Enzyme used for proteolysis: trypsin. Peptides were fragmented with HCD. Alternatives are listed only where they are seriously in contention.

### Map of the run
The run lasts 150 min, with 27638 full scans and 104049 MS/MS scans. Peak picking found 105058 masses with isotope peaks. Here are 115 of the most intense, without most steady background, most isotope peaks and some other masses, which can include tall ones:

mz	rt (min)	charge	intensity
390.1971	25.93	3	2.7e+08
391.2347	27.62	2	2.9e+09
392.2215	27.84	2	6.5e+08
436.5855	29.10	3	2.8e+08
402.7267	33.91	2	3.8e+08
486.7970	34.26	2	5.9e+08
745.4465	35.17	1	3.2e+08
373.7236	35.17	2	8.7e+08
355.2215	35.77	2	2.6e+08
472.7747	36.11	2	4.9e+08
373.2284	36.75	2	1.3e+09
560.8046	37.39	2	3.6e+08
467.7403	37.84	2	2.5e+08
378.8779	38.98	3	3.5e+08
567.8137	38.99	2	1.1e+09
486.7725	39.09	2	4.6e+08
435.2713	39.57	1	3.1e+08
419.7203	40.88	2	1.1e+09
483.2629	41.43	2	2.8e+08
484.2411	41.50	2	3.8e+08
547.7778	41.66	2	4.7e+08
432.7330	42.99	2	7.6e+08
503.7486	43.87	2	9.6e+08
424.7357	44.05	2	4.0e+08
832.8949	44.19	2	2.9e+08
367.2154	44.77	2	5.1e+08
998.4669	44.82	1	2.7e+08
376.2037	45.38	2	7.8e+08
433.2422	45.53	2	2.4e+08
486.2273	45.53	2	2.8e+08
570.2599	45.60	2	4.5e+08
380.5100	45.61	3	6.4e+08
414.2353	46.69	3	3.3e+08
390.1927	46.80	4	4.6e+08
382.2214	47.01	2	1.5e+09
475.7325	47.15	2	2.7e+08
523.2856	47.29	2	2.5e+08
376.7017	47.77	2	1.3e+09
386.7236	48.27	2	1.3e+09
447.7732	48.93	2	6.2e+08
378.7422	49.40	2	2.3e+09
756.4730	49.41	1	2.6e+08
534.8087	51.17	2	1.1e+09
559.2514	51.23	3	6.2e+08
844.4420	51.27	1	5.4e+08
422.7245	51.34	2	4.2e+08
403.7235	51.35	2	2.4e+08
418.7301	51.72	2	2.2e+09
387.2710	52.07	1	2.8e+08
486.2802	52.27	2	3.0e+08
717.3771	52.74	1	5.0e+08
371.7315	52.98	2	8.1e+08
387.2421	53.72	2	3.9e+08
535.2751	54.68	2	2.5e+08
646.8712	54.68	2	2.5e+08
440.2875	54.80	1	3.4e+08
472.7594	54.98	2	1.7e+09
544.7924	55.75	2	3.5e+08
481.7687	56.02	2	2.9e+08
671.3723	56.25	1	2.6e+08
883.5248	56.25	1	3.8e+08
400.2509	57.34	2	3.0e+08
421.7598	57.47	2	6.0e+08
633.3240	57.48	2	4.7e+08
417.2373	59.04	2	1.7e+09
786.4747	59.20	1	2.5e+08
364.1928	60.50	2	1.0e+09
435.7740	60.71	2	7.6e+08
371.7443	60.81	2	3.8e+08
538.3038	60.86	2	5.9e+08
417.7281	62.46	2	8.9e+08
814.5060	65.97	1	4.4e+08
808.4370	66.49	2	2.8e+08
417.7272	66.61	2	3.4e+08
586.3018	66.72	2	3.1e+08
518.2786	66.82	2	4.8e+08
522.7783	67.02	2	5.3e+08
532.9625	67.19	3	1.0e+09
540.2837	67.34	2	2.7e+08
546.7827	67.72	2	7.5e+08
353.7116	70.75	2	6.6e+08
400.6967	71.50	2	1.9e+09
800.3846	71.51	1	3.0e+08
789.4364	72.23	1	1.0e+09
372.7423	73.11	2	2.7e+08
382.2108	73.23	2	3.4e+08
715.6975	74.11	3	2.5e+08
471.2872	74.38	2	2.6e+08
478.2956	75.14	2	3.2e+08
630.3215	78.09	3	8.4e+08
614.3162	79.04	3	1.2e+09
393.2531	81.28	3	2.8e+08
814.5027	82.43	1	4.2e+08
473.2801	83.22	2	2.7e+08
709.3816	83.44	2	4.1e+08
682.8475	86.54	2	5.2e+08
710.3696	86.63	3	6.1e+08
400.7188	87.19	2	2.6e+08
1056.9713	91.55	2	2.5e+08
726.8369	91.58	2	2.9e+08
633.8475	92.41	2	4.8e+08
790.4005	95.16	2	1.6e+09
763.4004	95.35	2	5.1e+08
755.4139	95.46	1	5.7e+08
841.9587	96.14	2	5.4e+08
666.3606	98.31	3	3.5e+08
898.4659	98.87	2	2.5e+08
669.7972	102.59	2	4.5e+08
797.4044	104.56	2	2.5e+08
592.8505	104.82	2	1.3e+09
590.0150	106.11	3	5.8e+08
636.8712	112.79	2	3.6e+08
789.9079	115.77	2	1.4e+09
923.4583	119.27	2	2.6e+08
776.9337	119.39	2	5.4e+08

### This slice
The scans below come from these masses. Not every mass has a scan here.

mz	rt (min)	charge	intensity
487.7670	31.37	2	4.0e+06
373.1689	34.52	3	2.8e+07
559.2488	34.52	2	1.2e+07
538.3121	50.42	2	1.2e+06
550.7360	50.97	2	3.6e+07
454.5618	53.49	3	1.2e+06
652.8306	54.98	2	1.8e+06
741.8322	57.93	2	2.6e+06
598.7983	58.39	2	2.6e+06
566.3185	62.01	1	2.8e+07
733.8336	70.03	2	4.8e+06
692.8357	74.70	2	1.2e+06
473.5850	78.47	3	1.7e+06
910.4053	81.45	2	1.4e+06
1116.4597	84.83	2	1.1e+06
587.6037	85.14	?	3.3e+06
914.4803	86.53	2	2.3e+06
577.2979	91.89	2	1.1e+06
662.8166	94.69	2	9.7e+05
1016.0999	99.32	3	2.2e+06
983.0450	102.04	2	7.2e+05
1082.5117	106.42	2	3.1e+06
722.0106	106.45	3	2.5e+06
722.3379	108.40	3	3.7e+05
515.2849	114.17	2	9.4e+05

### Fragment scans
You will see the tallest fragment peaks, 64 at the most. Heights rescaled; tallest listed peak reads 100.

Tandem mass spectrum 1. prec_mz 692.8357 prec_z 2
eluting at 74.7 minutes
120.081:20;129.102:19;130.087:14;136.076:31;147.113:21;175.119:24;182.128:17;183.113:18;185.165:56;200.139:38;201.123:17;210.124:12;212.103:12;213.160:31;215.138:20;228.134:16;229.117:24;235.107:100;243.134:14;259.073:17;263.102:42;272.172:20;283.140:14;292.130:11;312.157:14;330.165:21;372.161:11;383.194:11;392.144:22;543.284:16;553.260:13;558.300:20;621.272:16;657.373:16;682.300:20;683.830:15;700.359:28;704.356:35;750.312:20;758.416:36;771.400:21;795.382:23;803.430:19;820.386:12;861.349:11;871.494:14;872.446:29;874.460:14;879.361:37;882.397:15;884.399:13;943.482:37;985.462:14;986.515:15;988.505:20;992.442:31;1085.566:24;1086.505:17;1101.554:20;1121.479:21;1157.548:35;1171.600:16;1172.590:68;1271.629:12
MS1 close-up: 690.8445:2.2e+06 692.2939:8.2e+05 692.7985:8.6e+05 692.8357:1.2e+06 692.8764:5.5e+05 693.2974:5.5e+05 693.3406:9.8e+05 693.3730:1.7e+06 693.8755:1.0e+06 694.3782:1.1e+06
Assignments:
y1 +K	147.113
y4 +ENY	553.260
y5 +E	682.300
y6 +I	795.382
y7 +W[Trp->Kynurenin]	985.462
y8 +T	1086.505
y9 +A	1157.548
b2 +QV	228.134
y1-H2O	129.102
y1-NH3	130.087
b2-H2O	210.124
b4-NH3	383.194
a2	200.139
precursor-H2O^2	683.830
immonium Y	136.076
Sequence: QVATW[Trp->Kynurenin]IEENYK (confidence 0.90)

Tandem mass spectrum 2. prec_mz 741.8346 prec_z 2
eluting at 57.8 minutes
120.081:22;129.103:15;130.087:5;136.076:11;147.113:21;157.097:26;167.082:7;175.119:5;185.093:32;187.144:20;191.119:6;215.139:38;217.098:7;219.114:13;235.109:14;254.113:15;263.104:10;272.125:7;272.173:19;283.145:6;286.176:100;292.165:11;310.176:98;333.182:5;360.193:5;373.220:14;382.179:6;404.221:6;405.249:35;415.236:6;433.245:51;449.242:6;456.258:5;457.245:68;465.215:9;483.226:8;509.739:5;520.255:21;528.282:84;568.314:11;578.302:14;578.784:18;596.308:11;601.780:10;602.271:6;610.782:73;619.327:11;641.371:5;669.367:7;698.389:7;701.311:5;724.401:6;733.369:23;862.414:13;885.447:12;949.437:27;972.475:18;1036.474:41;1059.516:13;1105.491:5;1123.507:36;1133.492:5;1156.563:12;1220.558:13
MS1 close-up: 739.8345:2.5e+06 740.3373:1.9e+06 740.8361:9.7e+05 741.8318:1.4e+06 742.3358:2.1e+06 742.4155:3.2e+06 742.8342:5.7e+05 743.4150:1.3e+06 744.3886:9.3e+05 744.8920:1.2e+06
Assignments:
y1 +R	175.119
y2 +P	272.173
y3 +T	373.220
y4 +M[Oxidation]	520.255
y5 +V	619.327
y6 +N	733.369
y7 +E	862.414
y8 +S	949.437
y9 +S	1036.474
y10 +S	1123.507
y11 +P	1220.558
y11^2	610.782
b2 +FD	263.104
y4-CH4SO	456.258
y6-CH4SO	669.367
y8-CH4SO	885.447
y9-CH4SO	972.475
y9-H2O^2	509.739
y10-H2O	1105.491
y11-CH4SO	1156.563
y11-CH4SO^2	578.784
y11-H2O^2	601.780
y11-NH3^2	602.271
a2	235.109
int. PSS-H2O	254.113
int. PSS	272.125
immonium F	120.081
Sequence: FDPSSSENVM[Oxidation]TPR (confidence 0.99)

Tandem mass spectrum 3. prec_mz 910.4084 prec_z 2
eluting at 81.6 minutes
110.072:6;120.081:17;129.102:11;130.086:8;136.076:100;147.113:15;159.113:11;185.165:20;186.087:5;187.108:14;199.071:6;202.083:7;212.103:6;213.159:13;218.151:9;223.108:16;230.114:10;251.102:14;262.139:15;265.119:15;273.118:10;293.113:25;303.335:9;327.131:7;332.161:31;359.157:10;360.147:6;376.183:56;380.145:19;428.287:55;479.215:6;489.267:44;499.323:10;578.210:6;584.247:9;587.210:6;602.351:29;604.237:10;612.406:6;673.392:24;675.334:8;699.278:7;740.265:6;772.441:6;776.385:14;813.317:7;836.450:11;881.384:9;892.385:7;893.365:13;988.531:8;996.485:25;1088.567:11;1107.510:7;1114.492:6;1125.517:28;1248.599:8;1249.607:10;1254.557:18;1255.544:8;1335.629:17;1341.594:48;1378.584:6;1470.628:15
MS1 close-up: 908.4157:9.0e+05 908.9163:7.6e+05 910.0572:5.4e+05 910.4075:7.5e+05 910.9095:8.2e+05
Assignments:
y1 +K	147.113
y2 +D	262.139
y3 +N	376.183
y4 +I	489.267
y5 +L	602.351
y6 +A	673.392
y7 +Y	836.450
y8 +C[Carbamidomethyl]	996.485
y9 +E	1125.517
y10 +E	1254.557
y11 +S	1341.594
y12 +E	1470.628
b2 +VS	187.108
b4 +YE	479.215
y1-H2O	129.102
y1-NH3	130.086
y3-NH3	359.157
y9-H2O	1107.510
b3-H2O	332.161
a2	159.113
int. SY-CO	223.108
int. SY	251.102
int. YE-CO	265.119
int. YE	293.113
int. SYE	380.145
immonium Y	136.076
Sequence: VSYESEEC[Carbamidomethyl]YALINDK (confidence 0.99)

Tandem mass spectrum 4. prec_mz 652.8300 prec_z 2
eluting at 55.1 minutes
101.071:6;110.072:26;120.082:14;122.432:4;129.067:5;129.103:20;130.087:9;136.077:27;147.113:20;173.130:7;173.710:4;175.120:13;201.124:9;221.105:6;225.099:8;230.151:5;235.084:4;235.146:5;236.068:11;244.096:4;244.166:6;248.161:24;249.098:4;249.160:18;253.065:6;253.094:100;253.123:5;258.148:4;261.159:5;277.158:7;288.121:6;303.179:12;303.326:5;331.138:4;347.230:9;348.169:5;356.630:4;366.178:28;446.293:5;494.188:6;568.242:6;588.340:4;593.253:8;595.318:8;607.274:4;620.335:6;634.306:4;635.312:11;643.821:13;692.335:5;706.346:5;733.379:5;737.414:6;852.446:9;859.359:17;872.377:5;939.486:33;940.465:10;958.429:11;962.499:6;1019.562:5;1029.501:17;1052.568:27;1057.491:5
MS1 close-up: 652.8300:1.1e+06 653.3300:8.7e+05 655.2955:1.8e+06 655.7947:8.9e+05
Assignments:
y1 +K	147.113
y2 +T	248.161
y3 +V	347.230
y4 +V	446.293
y6 +YQ	737.414
y7 +D	852.446
y8 +S	939.486
y9 +L	1052.568
y10^2 +H	595.318
b2 +DH	253.094
b3 +L	366.178
b5 +SD	568.242
b7 +YQ	859.359
b8 +V	958.429
b9 +V	1057.491
y1-H2O	129.103
y1-NH3	130.087
y2-H2O	230.151
b2-H2O	235.084
b3-H2O	348.169
a2	225.099
a9	1029.501
precursor-H2O^2	643.821
int. LS-CO	173.130
int. LS	201.124
int. SDYQ	494.188
immonium Q	101.071
immonium H	110.072
immonium Y	136.077
Sequence: DHLSDYQVVTK (confidence 0.99)

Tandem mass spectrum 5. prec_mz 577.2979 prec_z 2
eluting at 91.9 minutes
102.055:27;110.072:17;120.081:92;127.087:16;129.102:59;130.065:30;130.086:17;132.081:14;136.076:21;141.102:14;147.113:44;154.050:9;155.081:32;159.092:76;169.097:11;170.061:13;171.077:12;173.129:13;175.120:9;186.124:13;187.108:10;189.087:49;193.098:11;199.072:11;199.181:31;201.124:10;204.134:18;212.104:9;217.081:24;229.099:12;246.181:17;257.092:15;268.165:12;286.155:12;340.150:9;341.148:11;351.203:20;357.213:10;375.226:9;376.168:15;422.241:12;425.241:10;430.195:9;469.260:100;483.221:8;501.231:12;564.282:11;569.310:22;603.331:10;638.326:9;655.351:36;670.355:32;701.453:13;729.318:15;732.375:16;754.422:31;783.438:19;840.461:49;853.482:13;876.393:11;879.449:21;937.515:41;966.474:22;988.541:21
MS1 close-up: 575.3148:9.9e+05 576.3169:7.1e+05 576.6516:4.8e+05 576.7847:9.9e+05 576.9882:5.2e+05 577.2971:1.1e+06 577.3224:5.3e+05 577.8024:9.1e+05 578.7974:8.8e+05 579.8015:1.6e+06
Assignments:
y1 +K	147.113
y2 +G	204.134
y3 +F	351.203
y4 +A	422.241
y5 +F	569.310
y6 +T	670.355
y7 +L	783.438
y8 +G	840.461
y9 +P	937.515
y9^2	469.260
b2 +SE	217.081
y1-H2O	129.102
y1-NH3	130.086
y2-H2O	186.124
y2-NH3	187.108
b2-H2O	199.072
a2	189.087
int. PG-CO	127.087
int. PG	155.081
int. PGL	268.165
immonium E	102.055
immonium F	120.081
Sequence: SEPGLTFAFGK (confidence 0.99)

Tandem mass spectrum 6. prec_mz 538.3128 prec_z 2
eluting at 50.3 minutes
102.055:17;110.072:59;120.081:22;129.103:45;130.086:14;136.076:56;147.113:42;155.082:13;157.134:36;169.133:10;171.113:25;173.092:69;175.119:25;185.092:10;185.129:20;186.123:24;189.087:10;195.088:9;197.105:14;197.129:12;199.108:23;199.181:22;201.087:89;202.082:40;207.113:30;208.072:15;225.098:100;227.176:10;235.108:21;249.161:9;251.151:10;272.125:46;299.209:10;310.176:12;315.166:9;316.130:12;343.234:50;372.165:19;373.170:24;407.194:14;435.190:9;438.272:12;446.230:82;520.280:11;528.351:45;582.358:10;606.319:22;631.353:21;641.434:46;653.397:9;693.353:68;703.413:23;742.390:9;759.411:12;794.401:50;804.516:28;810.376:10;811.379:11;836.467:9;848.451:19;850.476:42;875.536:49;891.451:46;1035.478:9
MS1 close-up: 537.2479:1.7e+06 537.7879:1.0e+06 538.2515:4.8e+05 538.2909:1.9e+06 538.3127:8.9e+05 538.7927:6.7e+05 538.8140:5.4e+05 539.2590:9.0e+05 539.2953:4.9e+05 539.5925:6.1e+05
Assignments:
y1 +K	147.113
y3 +PV	343.234
y5 +GK	528.351
y6 +L	641.434
y8 +AY	875.536
y8^2	438.272
b2 +AE	201.087
b3 +A	272.125
b4 +Y	435.190
y1-H2O	129.103
y1-NH3	130.086
a2	173.092
a4	407.194
int. LGK	299.209
immonium E	102.055
immonium Y	136.076
Sequence: AEAYLGKPVK (confidence 0.99)

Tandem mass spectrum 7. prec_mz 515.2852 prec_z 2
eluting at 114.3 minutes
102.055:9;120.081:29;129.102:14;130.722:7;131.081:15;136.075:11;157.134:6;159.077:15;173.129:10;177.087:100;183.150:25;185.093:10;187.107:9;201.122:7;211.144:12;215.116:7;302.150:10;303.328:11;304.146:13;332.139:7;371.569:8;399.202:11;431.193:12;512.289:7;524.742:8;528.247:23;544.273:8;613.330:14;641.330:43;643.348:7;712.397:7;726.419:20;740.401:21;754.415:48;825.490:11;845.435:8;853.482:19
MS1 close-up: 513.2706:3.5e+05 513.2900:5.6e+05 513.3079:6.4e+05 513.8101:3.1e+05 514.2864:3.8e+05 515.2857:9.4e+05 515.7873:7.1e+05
Assignments:
y2 +SA	177.087
b2 +LP	211.144
b5 +PGF	512.289
b6 +E	641.330
b7 +I	754.415
b8 +V	853.482
y2-H2O	159.077
a2	183.150
a6	613.330
a7	726.419
a8	825.490
int. VS	187.107
int. PGF	302.150
int. PPGF	399.202
int. PGFE	431.193
int. PPGFE	528.247
int. PGFEI	544.273
int. PGFEIV	643.348
immonium E	102.055
immonium F	120.081
Sequence: LPPGFEIVSA (confidence 0.99)

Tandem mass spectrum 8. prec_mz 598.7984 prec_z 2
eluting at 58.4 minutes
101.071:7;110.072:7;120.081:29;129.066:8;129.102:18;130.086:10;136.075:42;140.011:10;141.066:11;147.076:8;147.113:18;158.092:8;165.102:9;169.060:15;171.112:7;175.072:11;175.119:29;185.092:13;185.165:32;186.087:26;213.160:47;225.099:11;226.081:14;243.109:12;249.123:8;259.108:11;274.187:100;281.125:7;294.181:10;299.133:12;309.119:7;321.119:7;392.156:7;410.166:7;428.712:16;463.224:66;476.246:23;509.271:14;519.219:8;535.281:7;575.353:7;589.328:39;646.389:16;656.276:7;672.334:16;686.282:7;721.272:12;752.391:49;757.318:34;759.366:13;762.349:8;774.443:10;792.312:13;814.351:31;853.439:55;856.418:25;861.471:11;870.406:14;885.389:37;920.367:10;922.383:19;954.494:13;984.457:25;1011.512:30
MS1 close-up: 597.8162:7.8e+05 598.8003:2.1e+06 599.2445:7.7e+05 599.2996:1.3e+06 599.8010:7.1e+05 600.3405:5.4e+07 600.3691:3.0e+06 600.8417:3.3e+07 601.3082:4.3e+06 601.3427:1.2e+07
Assignments:
y1 +R	175.119
y2 +V	274.187
y4 +SD	476.246
y5 +L	589.328
y6 +Y	752.391
y7 +T	853.439
y8 +T	954.494
y9 +G	1011.512
b2 +AN	186.087
b3 +G	243.109
b2-NH3	169.060
b3-H2O	225.099
b3-NH3	226.081
a2	158.092
immonium Y	136.075
Sequence: ANGTTYLSDVR (confidence 0.99)

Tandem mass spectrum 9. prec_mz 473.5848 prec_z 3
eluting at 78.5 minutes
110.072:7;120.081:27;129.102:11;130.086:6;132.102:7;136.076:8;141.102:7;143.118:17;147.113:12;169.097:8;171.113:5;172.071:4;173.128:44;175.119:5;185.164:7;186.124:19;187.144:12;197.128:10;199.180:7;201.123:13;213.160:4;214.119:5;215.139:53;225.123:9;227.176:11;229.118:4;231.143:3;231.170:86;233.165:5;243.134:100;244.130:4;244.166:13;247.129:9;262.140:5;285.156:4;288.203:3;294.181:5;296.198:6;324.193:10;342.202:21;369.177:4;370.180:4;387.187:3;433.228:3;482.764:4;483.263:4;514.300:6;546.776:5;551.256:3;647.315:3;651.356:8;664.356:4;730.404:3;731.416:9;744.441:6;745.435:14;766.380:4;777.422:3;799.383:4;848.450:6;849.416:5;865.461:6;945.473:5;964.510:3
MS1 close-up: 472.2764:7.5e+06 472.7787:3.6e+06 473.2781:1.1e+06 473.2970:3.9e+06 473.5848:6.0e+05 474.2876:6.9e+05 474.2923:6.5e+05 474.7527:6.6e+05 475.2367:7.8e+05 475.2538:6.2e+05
Assignments:
y1 +K	147.113
y2 +F	294.181
y8	945.473
y9^2 +F	546.776
b2 +NV	214.119
y1-H2O	129.102
y1-NH3	130.086
a2	186.124
immonium H	110.072
immonium F	120.081
Sequence: NVLFGSHLQEFK (confidence 0.80)

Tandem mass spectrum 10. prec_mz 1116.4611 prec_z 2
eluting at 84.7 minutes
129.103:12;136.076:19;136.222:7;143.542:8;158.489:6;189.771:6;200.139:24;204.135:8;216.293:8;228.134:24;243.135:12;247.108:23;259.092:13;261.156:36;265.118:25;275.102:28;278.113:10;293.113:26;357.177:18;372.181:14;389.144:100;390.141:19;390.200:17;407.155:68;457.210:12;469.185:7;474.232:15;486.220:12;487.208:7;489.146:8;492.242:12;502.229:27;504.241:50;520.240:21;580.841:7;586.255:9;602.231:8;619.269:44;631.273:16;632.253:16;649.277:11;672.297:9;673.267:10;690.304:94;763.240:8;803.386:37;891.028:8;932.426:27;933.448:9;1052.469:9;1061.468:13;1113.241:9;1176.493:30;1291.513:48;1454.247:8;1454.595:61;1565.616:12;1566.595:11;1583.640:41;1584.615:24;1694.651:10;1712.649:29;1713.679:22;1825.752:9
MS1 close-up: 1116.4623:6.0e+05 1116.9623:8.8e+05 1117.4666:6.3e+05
Assignments:
y2 +GK	204.135
y3 +G	261.156
y4 +E	390.200
y5 +N	504.241
y6 +D	619.269
y7 +A	690.304
y8 +I	803.386
y9 +E	932.426
y10 +E	1061.468
y11 +D	1176.493
y12 +D	1291.513
y13 +Y	1454.595
y14 +E	1583.640
y15 +E	1712.649
y16 +L	1825.752
b2 +EY	293.113
b3 +N	407.155
b4 +L	520.240
b5 +E	649.277
y1-H2O	129.103
y4-H2O	372.181
y5-NH3	487.208
y6-NH3	602.231
y7-H2O	672.297
y7-NH3	673.267
y14-H2O	1565.616
y14-NH3	1566.595
y15-H2O	1694.651
b2-H2O	275.102
b3-H2O	389.144
b4-H2O	502.229
b5-H2O	631.273
b5-NH3	632.253
a2	265.118
a4	492.242
int. NL-CO	200.139
int. NL	228.134
int. LE	243.135
int. EE	259.092
int. YN	278.113
int. NLE	357.177
int. NLEE	486.220
int. DDEE	489.146
immonium Y	136.076
Sequence: EYNLEEYDDEEIADNEGGK (confidence 0.99)

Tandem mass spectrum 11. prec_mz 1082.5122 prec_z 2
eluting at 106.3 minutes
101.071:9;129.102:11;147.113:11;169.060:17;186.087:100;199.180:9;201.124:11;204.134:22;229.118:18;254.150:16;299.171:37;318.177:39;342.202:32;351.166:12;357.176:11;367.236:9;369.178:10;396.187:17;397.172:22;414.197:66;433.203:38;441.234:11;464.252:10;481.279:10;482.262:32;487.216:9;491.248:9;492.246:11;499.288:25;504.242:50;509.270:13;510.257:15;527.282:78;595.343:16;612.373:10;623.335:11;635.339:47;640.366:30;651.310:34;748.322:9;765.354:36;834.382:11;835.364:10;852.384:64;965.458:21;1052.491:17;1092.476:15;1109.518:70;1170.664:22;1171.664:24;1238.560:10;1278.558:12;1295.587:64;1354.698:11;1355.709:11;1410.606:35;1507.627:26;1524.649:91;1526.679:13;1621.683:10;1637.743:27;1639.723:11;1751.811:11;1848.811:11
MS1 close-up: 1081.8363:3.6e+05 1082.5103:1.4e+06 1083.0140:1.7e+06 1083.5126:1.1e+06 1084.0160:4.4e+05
Assignments:
y1 +K	147.113
y2 +G	204.134
y3 +N	318.177
y4 +D	433.203
y5 +A	504.242
y6 +F	651.310
y7 +N	765.354
y8 +S	852.384
y9 +L	965.458
y10 +S	1052.491
y11 +G	1109.518
y12 +E	1238.560
y13 +G	1295.587
y14 +D	1410.606
y15 +N	1524.649
y16 +I	1637.743
b2 +GQ	186.087
b3 +L	299.171
b4 +D	414.197
b5 +L	527.282
b6 +I	640.366
y1-H2O	129.102
y5-NH3	487.216
y7-NH3	748.322
y8-H2O	834.382
y8-NH3	835.364
y13-NH3	1278.558
y15-NH3	1507.627
y18-NH3	1848.811
b2-NH3	169.060
b4-H2O	396.187
b4-NH3	397.172
b5-H2O	509.270
b5-NH3	510.257
b6-NH3	623.335
a5	499.288
a6	612.373
int. SL	201.124
int. LD	229.118
int. LDL	342.202
int. QLD	357.176
immonium Q	101.071
Sequence: GQLDLINDGEGSLSNFADNGK (confidence 0.99)

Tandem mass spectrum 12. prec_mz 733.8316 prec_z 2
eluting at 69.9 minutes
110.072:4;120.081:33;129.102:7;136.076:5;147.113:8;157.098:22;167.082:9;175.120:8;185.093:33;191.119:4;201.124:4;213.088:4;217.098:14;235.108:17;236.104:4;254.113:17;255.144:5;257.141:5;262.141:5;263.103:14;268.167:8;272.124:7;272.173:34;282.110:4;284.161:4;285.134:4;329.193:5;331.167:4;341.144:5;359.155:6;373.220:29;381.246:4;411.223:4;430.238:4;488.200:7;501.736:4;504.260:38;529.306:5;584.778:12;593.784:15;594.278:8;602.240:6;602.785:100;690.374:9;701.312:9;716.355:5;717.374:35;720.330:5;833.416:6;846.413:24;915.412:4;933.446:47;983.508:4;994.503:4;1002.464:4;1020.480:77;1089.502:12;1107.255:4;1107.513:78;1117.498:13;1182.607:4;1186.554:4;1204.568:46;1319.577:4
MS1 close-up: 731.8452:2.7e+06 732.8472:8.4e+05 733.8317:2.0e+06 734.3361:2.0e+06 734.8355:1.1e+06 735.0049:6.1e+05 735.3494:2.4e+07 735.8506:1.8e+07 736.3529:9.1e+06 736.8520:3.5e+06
Compared with scan 2, this peptide measures about 16.01 Da lighter. The peaks in common include that scan's b2, y1, y2 and y3. Shifted by that mass: that scan's y4 to 504.260, y6 to 717.374, y7 to 846.413, y8 to 933.446, y9 to 1020.480.
Assignments:
y1 +R	175.120
y2 +P	272.173
y3 +T	373.220
y4 +M	504.260
y6 +NV	717.374
y7 +E	846.413
y8 +S	933.446
y9 +S	1020.480
y10 +S	1107.513
y11 +P	1204.568
y11^2	602.785
y12 +D	1319.577
b2 +FD	263.103
y2-NH3	255.144
y9-H2O	1002.464
y9-H2O^2	501.736
y10-H2O	1089.502
y11-H2O	1186.554
y11-H2O^2	593.784
y11-NH3^2	594.278
a2	235.108
int. PS-CO	157.098
int. PS-H2O	167.082
int. PS	185.093
int. DP	213.088
int. PSS-H2O	254.113
int. PSS	272.124
int. PSSS	359.155
int. PSSSE	488.200
int. PSSSEN	602.240
immonium F	120.081
Sequence: FDPSSSENVMTPR (confidence 0.99)

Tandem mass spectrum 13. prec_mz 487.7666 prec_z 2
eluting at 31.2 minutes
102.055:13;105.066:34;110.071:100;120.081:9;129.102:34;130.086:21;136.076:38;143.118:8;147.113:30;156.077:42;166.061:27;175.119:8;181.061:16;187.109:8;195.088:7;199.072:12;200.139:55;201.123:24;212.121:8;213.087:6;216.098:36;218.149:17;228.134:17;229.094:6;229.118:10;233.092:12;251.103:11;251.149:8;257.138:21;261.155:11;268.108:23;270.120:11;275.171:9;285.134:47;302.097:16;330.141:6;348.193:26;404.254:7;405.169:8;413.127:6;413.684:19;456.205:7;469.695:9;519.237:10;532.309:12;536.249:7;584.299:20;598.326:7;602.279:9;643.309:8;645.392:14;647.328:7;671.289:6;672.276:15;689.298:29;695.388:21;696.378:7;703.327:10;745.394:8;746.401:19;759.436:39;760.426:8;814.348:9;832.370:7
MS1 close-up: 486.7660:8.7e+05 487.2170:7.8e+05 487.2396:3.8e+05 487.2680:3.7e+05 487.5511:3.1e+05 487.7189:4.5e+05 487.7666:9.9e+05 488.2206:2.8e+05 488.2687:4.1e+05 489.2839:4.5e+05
Assignments:
y1 +K	147.113
y2 +A	218.149
y4 +SV	404.254
y5 +Q	532.309
y6 +I	645.392
y7 +N	759.436
b2 +SQ	216.098
b3 +N	330.141
y1-H2O	129.102
y1-NH3	130.086
y2-H2O	200.139
y2-NH3	201.123
b2-NH3	199.072
Sequence: SQNIQSVAK (confidence 0.90)

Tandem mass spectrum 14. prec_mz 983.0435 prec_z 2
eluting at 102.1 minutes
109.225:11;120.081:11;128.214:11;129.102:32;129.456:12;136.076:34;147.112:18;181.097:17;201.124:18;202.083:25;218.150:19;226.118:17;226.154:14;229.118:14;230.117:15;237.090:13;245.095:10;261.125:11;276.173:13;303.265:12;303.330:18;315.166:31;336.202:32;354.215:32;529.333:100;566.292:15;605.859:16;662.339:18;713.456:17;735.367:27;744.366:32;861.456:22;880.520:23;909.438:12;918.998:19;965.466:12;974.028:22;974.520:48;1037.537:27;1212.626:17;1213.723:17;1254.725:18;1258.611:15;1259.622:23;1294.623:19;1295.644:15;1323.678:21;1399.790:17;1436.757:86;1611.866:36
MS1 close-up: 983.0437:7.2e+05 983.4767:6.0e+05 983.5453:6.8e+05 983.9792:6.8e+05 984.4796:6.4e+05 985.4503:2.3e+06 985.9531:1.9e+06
Assignments:
y1 +K	147.112
y2 +A	218.150
y5 +PTL	529.333
y7 +AL	713.456
y12	1213.723
y13 +W	1399.790
y15 +PD	1611.866
y17^2 +PQ	918.998
b2 +KP	226.154
b3 +Q	354.215
b5 +PD	566.292
b9	1037.537
b12 +SQA	1323.678
b12^2	662.339
b13 +L	1436.757
y1-H2O	129.102
y2-NH3	201.124
y16-H2O^2	861.456
b3-H2O	336.202
precursor-H2O^2	974.028
precursor-NH3^2	974.520
int. PQ	226.118
int. VSQ	315.166
Sequence: KPQPDWSVVSQALPTLAK (confidence 0.99)

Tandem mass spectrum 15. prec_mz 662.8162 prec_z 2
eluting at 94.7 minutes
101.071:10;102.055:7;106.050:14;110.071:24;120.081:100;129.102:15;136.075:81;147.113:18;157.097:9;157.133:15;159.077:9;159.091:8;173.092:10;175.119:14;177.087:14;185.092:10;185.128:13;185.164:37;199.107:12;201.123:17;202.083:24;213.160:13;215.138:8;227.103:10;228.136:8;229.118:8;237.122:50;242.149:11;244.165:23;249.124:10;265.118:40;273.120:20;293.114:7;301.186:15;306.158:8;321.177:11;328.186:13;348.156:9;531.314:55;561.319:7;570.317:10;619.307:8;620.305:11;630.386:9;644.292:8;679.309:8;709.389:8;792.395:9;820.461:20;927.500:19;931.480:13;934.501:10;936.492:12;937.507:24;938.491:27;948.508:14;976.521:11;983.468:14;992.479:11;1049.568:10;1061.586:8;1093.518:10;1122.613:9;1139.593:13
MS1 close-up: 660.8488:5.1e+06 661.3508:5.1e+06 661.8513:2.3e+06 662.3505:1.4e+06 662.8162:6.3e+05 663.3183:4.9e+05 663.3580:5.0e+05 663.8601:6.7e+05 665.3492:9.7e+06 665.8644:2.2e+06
Assignments:
y1 +S	106.050
y2 +A	177.087
b2 +IV	213.160
b3 +D	328.186
b5 +LE	570.317
y2-H2O	159.077
b9-H2O	983.468
a2	185.164
int. EFA	348.156
immonium Q	101.071
immonium E	102.055
immonium F	120.081
Sequence: IVDLEQSSEFAS (confidence 0.80)

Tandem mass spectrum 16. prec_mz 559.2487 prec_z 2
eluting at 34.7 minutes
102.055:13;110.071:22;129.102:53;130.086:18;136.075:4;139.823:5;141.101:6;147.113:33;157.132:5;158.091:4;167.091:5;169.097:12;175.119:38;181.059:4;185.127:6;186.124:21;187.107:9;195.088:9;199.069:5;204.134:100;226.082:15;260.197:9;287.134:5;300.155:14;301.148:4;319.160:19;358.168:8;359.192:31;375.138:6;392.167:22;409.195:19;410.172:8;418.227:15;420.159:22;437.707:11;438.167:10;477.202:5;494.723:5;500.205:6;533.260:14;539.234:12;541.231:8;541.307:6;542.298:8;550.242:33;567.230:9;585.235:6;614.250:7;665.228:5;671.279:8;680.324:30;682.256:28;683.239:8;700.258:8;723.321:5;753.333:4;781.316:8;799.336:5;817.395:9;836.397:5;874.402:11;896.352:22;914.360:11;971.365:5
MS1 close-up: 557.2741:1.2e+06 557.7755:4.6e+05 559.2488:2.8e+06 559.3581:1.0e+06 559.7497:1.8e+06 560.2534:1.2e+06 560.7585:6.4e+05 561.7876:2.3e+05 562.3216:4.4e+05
Assignments:
y1 +K	147.113
y2 +G	204.134
y3 +D	319.160
y4 +V	418.227
y5 +D	533.260
y6 +F	680.324
y7 +H	817.395
y7^2	409.195
y8 +G	874.402
y8^2	437.707
y9^2 +N	494.723
b4	438.167
b5 +F	585.235
b6 +D	700.258
b7 +V	799.336
b8 +D	914.360
y1-H2O	129.102
y1-NH3	130.086
y2-H2O	186.124
y2-NH3	187.107
y3-H2O	301.148
b2-H2O	226.082
b4-H2O	420.159
b5-H2O	567.230
b6-H2O	682.256
b6-NH3	683.239
b7-H2O	781.316
b8-H2O	896.352
a1	102.055
precursor-H2O^2	550.242
int. GH-CO	167.091
int. GH	195.088
immonium H	110.071
Sequence: ENGHFDVDGK (confidence 0.99)

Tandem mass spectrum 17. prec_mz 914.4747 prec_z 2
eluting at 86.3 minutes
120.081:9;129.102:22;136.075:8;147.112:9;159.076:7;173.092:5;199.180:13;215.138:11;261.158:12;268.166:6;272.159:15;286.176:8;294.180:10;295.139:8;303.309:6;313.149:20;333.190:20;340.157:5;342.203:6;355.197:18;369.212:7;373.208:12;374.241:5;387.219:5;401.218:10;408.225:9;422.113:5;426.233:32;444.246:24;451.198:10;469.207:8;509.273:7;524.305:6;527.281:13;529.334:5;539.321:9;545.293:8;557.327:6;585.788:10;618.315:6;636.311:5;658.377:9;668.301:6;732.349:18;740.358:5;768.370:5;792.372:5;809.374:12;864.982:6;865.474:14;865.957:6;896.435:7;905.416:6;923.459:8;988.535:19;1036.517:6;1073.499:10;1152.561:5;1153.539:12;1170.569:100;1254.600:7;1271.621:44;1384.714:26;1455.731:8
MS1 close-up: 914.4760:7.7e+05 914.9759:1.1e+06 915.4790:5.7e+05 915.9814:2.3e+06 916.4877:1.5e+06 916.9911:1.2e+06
Assignments:
y1 +K	147.112
y2 +N	261.158
y3 +L	374.241
y5 +DE	618.315
y6 +N	732.349
y10	1170.569
y10^2	585.788
y11 +T	1271.621
y11^2	636.311
y12 +L	1384.714
y13 +A	1455.731
b2 +SA	159.076
b3 +I	272.159
b4 +T	373.208
b5 +A	444.246
b6 +L	557.327
b7 +T	658.377
y1-H2O	129.102
y10-H2O	1152.561
y10-NH3	1153.539
y11-NH3	1254.600
b4-H2O	355.197
b5-H2O	426.233
b6-H2O	539.321
a6	529.334
int. TA	173.092
int. IT	215.138
int. AIT-H2O	268.166
int. AIT	286.176
int. TPN-H2O	295.139
int. TPN	313.149
int. PNQVND	668.301
Sequence: SAITALTPNQVNDELNK (confidence 0.99)

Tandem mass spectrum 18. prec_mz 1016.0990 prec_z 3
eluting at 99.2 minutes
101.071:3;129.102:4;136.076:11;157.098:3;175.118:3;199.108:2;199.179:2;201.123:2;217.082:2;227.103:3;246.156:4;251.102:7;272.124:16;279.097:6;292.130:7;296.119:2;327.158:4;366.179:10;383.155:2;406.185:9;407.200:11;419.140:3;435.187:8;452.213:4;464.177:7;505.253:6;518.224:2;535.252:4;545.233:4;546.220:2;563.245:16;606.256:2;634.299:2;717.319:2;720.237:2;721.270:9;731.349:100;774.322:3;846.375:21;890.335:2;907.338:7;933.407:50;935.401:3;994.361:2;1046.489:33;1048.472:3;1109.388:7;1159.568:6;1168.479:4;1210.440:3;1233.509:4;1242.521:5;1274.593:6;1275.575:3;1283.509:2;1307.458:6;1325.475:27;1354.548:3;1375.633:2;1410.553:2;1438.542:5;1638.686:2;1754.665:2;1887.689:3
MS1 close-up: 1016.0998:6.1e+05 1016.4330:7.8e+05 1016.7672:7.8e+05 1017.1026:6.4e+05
Assignments:
y1 +R	175.118
y2 +A	246.156
y3 +C[Carbamidomethyl]	406.185
y4 +V	505.253
y5 +E	634.299
y6 +P	731.349
y6^2	366.179
y7 +D	846.375
y8 +S	933.407
y9 +L	1046.489
y10 +I	1159.568
y11 +D	1274.593
y24^2	1242.521
b2 +GV	157.098
b3 +D	272.124
b4 +Y	435.187
b5 +Q	563.245
b7 +PG	717.319
b12	1168.479
b13 +D	1283.509
b14 +A	1354.548
y24-H2O^2	1233.509
b5-H2O	545.233
b5-NH3	546.220
b18-H2O	1754.665
a2	129.102
a5	535.252
int. PE-CO	199.108
int. LS	201.123
int. DT	217.082
int. PE	227.103
int. DY-CO	251.102
int. DY	279.097
int. YQ	292.130
int. DSDT	419.140
immonium Q	101.071
immonium Y	136.076
Sequence: GVDYQPGGSSGYDADSDTDILSDPEVC[Carbamidomethyl]AR (confidence 0.99)

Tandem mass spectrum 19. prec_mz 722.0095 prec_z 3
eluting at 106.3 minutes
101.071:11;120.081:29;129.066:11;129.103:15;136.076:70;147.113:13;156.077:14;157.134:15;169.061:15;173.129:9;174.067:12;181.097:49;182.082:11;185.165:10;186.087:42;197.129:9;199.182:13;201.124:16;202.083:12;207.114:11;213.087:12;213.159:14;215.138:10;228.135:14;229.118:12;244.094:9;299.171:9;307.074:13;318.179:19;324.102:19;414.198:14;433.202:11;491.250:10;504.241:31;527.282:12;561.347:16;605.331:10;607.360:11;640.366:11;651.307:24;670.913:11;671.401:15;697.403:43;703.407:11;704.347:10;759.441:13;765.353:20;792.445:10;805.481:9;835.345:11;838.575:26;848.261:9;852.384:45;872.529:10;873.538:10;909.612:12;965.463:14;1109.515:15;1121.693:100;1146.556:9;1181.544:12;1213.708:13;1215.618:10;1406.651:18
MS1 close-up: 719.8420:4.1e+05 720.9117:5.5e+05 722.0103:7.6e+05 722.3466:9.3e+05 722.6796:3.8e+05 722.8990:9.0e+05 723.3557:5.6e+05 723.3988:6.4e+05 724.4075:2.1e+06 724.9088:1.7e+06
The same neutral mass as scan 11, at another charge and at about the same time. Shared peaks include scan 11's y3, y4, y5, y6, y7, y8, y9 and y11.
Assignments:
y1 +K	147.113
y3 +NG	318.179
y4 +D	433.202
y5 +A	504.241
y6 +F	651.307
y7 +N	765.353
y8 +S	852.384
y9 +L	965.463
y11 +GS	1109.515
b2 +GQ	186.087
b3 +L	299.171
b4 +D	414.198
b5 +L	527.282
b6 +I	640.366
y1-H2O	129.103
b2-NH3	169.061
b12-H2O	1181.544
int. GEG	244.094
immonium Q	101.071
immonium F	120.081
Sequence: GQLDLINDGEGSLSNFADNGK (confidence 0.99)

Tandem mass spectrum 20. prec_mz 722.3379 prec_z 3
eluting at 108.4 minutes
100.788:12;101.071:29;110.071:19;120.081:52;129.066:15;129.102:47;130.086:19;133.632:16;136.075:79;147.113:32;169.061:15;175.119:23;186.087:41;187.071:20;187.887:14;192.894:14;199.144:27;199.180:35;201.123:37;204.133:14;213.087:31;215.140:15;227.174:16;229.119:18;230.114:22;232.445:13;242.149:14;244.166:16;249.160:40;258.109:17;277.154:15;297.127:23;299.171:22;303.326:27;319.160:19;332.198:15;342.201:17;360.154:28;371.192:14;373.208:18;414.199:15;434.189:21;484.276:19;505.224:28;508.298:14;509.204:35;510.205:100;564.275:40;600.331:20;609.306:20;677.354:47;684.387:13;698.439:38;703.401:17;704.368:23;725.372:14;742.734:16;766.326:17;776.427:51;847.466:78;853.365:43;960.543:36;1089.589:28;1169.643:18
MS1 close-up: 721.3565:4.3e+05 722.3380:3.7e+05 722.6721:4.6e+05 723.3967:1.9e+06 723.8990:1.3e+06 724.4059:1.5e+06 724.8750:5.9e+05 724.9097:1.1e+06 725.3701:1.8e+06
Against scan 11, the neutral mass is about 0.98 Da heavier. Recurring here: that scan's b2, b3, b4, y1 and y2. Shifted by that mass: scan 11's y3 to 319.160, y4 to 434.189, y5 to 505.224, y7 to 766.326, y8 to 853.365.
Assignments:
y1 +K	147.113
y2 +G	204.133
y3 +N[Deamidated]	319.160
y4 +D	434.189
y5 +A	505.224
y7 +NF	766.326
y8 +S	853.365
b2 +GQ	186.087
b3 +L	299.171
b4 +D	414.199
y1-H2O	129.102
y1-NH3	130.086
b2-NH3	169.061
immonium Q	101.071
immonium F	120.081
Sequence: GQLDLINDGEGSLSNFADN[Deamidated]GK (confidence 0.99)

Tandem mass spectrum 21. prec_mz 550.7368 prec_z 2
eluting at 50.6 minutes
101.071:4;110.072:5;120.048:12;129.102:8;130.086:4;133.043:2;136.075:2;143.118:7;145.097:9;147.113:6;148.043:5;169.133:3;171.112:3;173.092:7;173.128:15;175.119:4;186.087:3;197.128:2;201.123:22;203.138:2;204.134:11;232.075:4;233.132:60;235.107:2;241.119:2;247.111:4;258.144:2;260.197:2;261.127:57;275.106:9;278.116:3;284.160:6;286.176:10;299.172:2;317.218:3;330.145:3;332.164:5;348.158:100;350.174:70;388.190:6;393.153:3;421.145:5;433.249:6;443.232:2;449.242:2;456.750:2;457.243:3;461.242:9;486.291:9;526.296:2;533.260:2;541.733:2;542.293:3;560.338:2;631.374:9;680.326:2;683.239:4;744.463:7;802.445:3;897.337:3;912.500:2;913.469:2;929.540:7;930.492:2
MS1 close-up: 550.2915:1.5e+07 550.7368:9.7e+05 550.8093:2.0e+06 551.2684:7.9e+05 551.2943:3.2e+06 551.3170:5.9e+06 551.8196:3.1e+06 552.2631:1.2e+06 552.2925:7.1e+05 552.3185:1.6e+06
Assignments:
y1 +K	147.113
y2 +G	204.134
y5 +DVD	533.260
y6 +F	680.326
b4	421.145
b6 +FD	683.239
b8 +VD	897.337
y1-H2O	129.102
y1-NH3	130.086
a4	393.153
precursor-H2O^2	541.733
immonium H	110.072
Sequence: EN[Ammonia-loss]GHFDVDGK (confidence 0.35)

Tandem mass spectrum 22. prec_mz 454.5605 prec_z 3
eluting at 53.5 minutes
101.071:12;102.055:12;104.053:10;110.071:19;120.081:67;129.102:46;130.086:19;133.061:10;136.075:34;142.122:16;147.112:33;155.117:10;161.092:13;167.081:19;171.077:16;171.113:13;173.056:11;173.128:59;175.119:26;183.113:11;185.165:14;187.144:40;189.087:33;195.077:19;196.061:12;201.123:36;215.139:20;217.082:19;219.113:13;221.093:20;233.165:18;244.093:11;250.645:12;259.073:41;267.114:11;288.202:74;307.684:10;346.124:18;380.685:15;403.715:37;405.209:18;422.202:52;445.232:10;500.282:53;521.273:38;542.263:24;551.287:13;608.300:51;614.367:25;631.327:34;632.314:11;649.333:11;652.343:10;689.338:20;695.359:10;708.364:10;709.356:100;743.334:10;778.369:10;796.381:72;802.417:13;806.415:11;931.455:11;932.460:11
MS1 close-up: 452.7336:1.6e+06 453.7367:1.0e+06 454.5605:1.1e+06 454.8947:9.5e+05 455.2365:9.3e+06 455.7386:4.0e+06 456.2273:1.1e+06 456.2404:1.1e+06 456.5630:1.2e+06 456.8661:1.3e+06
Assignments:
y1 +K	147.112
y4 +SNG	405.209
y5 +H	542.263
y6 +F	689.338
y7 +I	802.417
y8 +E	931.455
b2 +LT	215.139
y1-H2O	129.102
y1-NH3	130.086
a2	187.144
immonium E	102.055
immonium H	110.071
immonium F	120.081
y8 isotope	932.460
Sequence: LTSEEIFHSNGK (confidence 0.99)

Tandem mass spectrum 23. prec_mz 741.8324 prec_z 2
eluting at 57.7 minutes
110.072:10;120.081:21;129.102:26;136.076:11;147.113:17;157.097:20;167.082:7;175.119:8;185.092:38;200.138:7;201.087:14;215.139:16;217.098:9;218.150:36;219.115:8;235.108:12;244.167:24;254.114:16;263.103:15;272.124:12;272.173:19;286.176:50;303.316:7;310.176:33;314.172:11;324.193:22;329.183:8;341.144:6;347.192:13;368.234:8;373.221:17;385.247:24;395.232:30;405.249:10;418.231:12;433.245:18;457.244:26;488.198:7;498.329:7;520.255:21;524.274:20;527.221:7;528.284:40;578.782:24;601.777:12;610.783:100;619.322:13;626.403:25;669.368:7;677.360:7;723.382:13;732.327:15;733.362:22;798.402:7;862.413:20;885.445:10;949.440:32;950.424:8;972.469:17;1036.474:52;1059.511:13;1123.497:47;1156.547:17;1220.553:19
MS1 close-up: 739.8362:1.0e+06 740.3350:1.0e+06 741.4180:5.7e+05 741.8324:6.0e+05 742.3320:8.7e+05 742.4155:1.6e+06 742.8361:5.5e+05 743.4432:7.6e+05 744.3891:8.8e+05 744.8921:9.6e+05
The same precursor as scan 2 and at about the same time. The peaks in common include scan 2's y5, y6, y7, y8, y9, y10, y11 and y11^2.
Assignments:
y1 +R	175.119
y2 +P	272.173
y3 +T	373.221
y4 +M[Oxidation]	520.255
y5 +V	619.322
y6 +N	733.362
y7 +E	862.413
y8 +S	949.440
y9 +S	1036.474
y10 +S	1123.497
y11 +P	1220.553
y11^2	610.783
b2 +FD	263.103
y6-CH4SO	669.368
y8-CH4SO	885.445
y9-CH4SO	972.469
y10-CH4SO	1059.511
y11-CH4SO^2	578.782
y11-H2O^2	601.777
a2	235.108
int. PSS-H2O	254.114
int. PSS	272.124
int. PSSSE	488.198
immonium F	120.081
Sequence: FDPSSSENVM[Oxidation]TPR (confidence 0.99)

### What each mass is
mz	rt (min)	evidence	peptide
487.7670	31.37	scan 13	SQNIQSVAK
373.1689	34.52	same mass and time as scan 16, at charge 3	ENGHFDVDGK
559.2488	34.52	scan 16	ENGHFDVDGK
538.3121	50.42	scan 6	AEAYLGKPVK
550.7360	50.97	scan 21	EN[Ammonia-loss]GHFDVDGK (only a guess)
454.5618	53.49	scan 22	LTSEEIFHSNGK
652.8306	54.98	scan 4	DHLSDYQVVTK
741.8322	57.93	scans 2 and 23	FDPSSSENVM[Oxidation]TPR
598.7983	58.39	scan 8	ANGTTYLSDVR
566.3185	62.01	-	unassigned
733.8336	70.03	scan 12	FDPSSSENVMTPR
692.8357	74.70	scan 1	QVATW[Trp->Kynurenin]IEENYK
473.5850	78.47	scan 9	NVLFGSHLQEFK (uncertain)
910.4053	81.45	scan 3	VSYESEEC[Carbamidomethyl]YALINDK
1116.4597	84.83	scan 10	EYNLEEYDDEEIADNEGGK
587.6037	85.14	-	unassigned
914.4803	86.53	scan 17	SAITALTPNQVNDELNK
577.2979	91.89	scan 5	SEPGLTFAFGK
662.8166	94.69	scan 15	IVDLEQSSEFAS (uncertain)
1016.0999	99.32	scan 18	GVDYQPGGSSGYDADSDTDILSDPEVC[Carbamidomethyl]AR
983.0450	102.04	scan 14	KPQPDWSVVSQALPTLAK
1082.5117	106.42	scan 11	GQLDLINDGEGSLSNFADNGK
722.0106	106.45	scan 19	GQLDLINDGEGSLSNFADNGK
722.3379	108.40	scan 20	GQLDLINDGEGSLSNFADN[Deamidated]GK
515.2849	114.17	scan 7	LPPGFEIVSA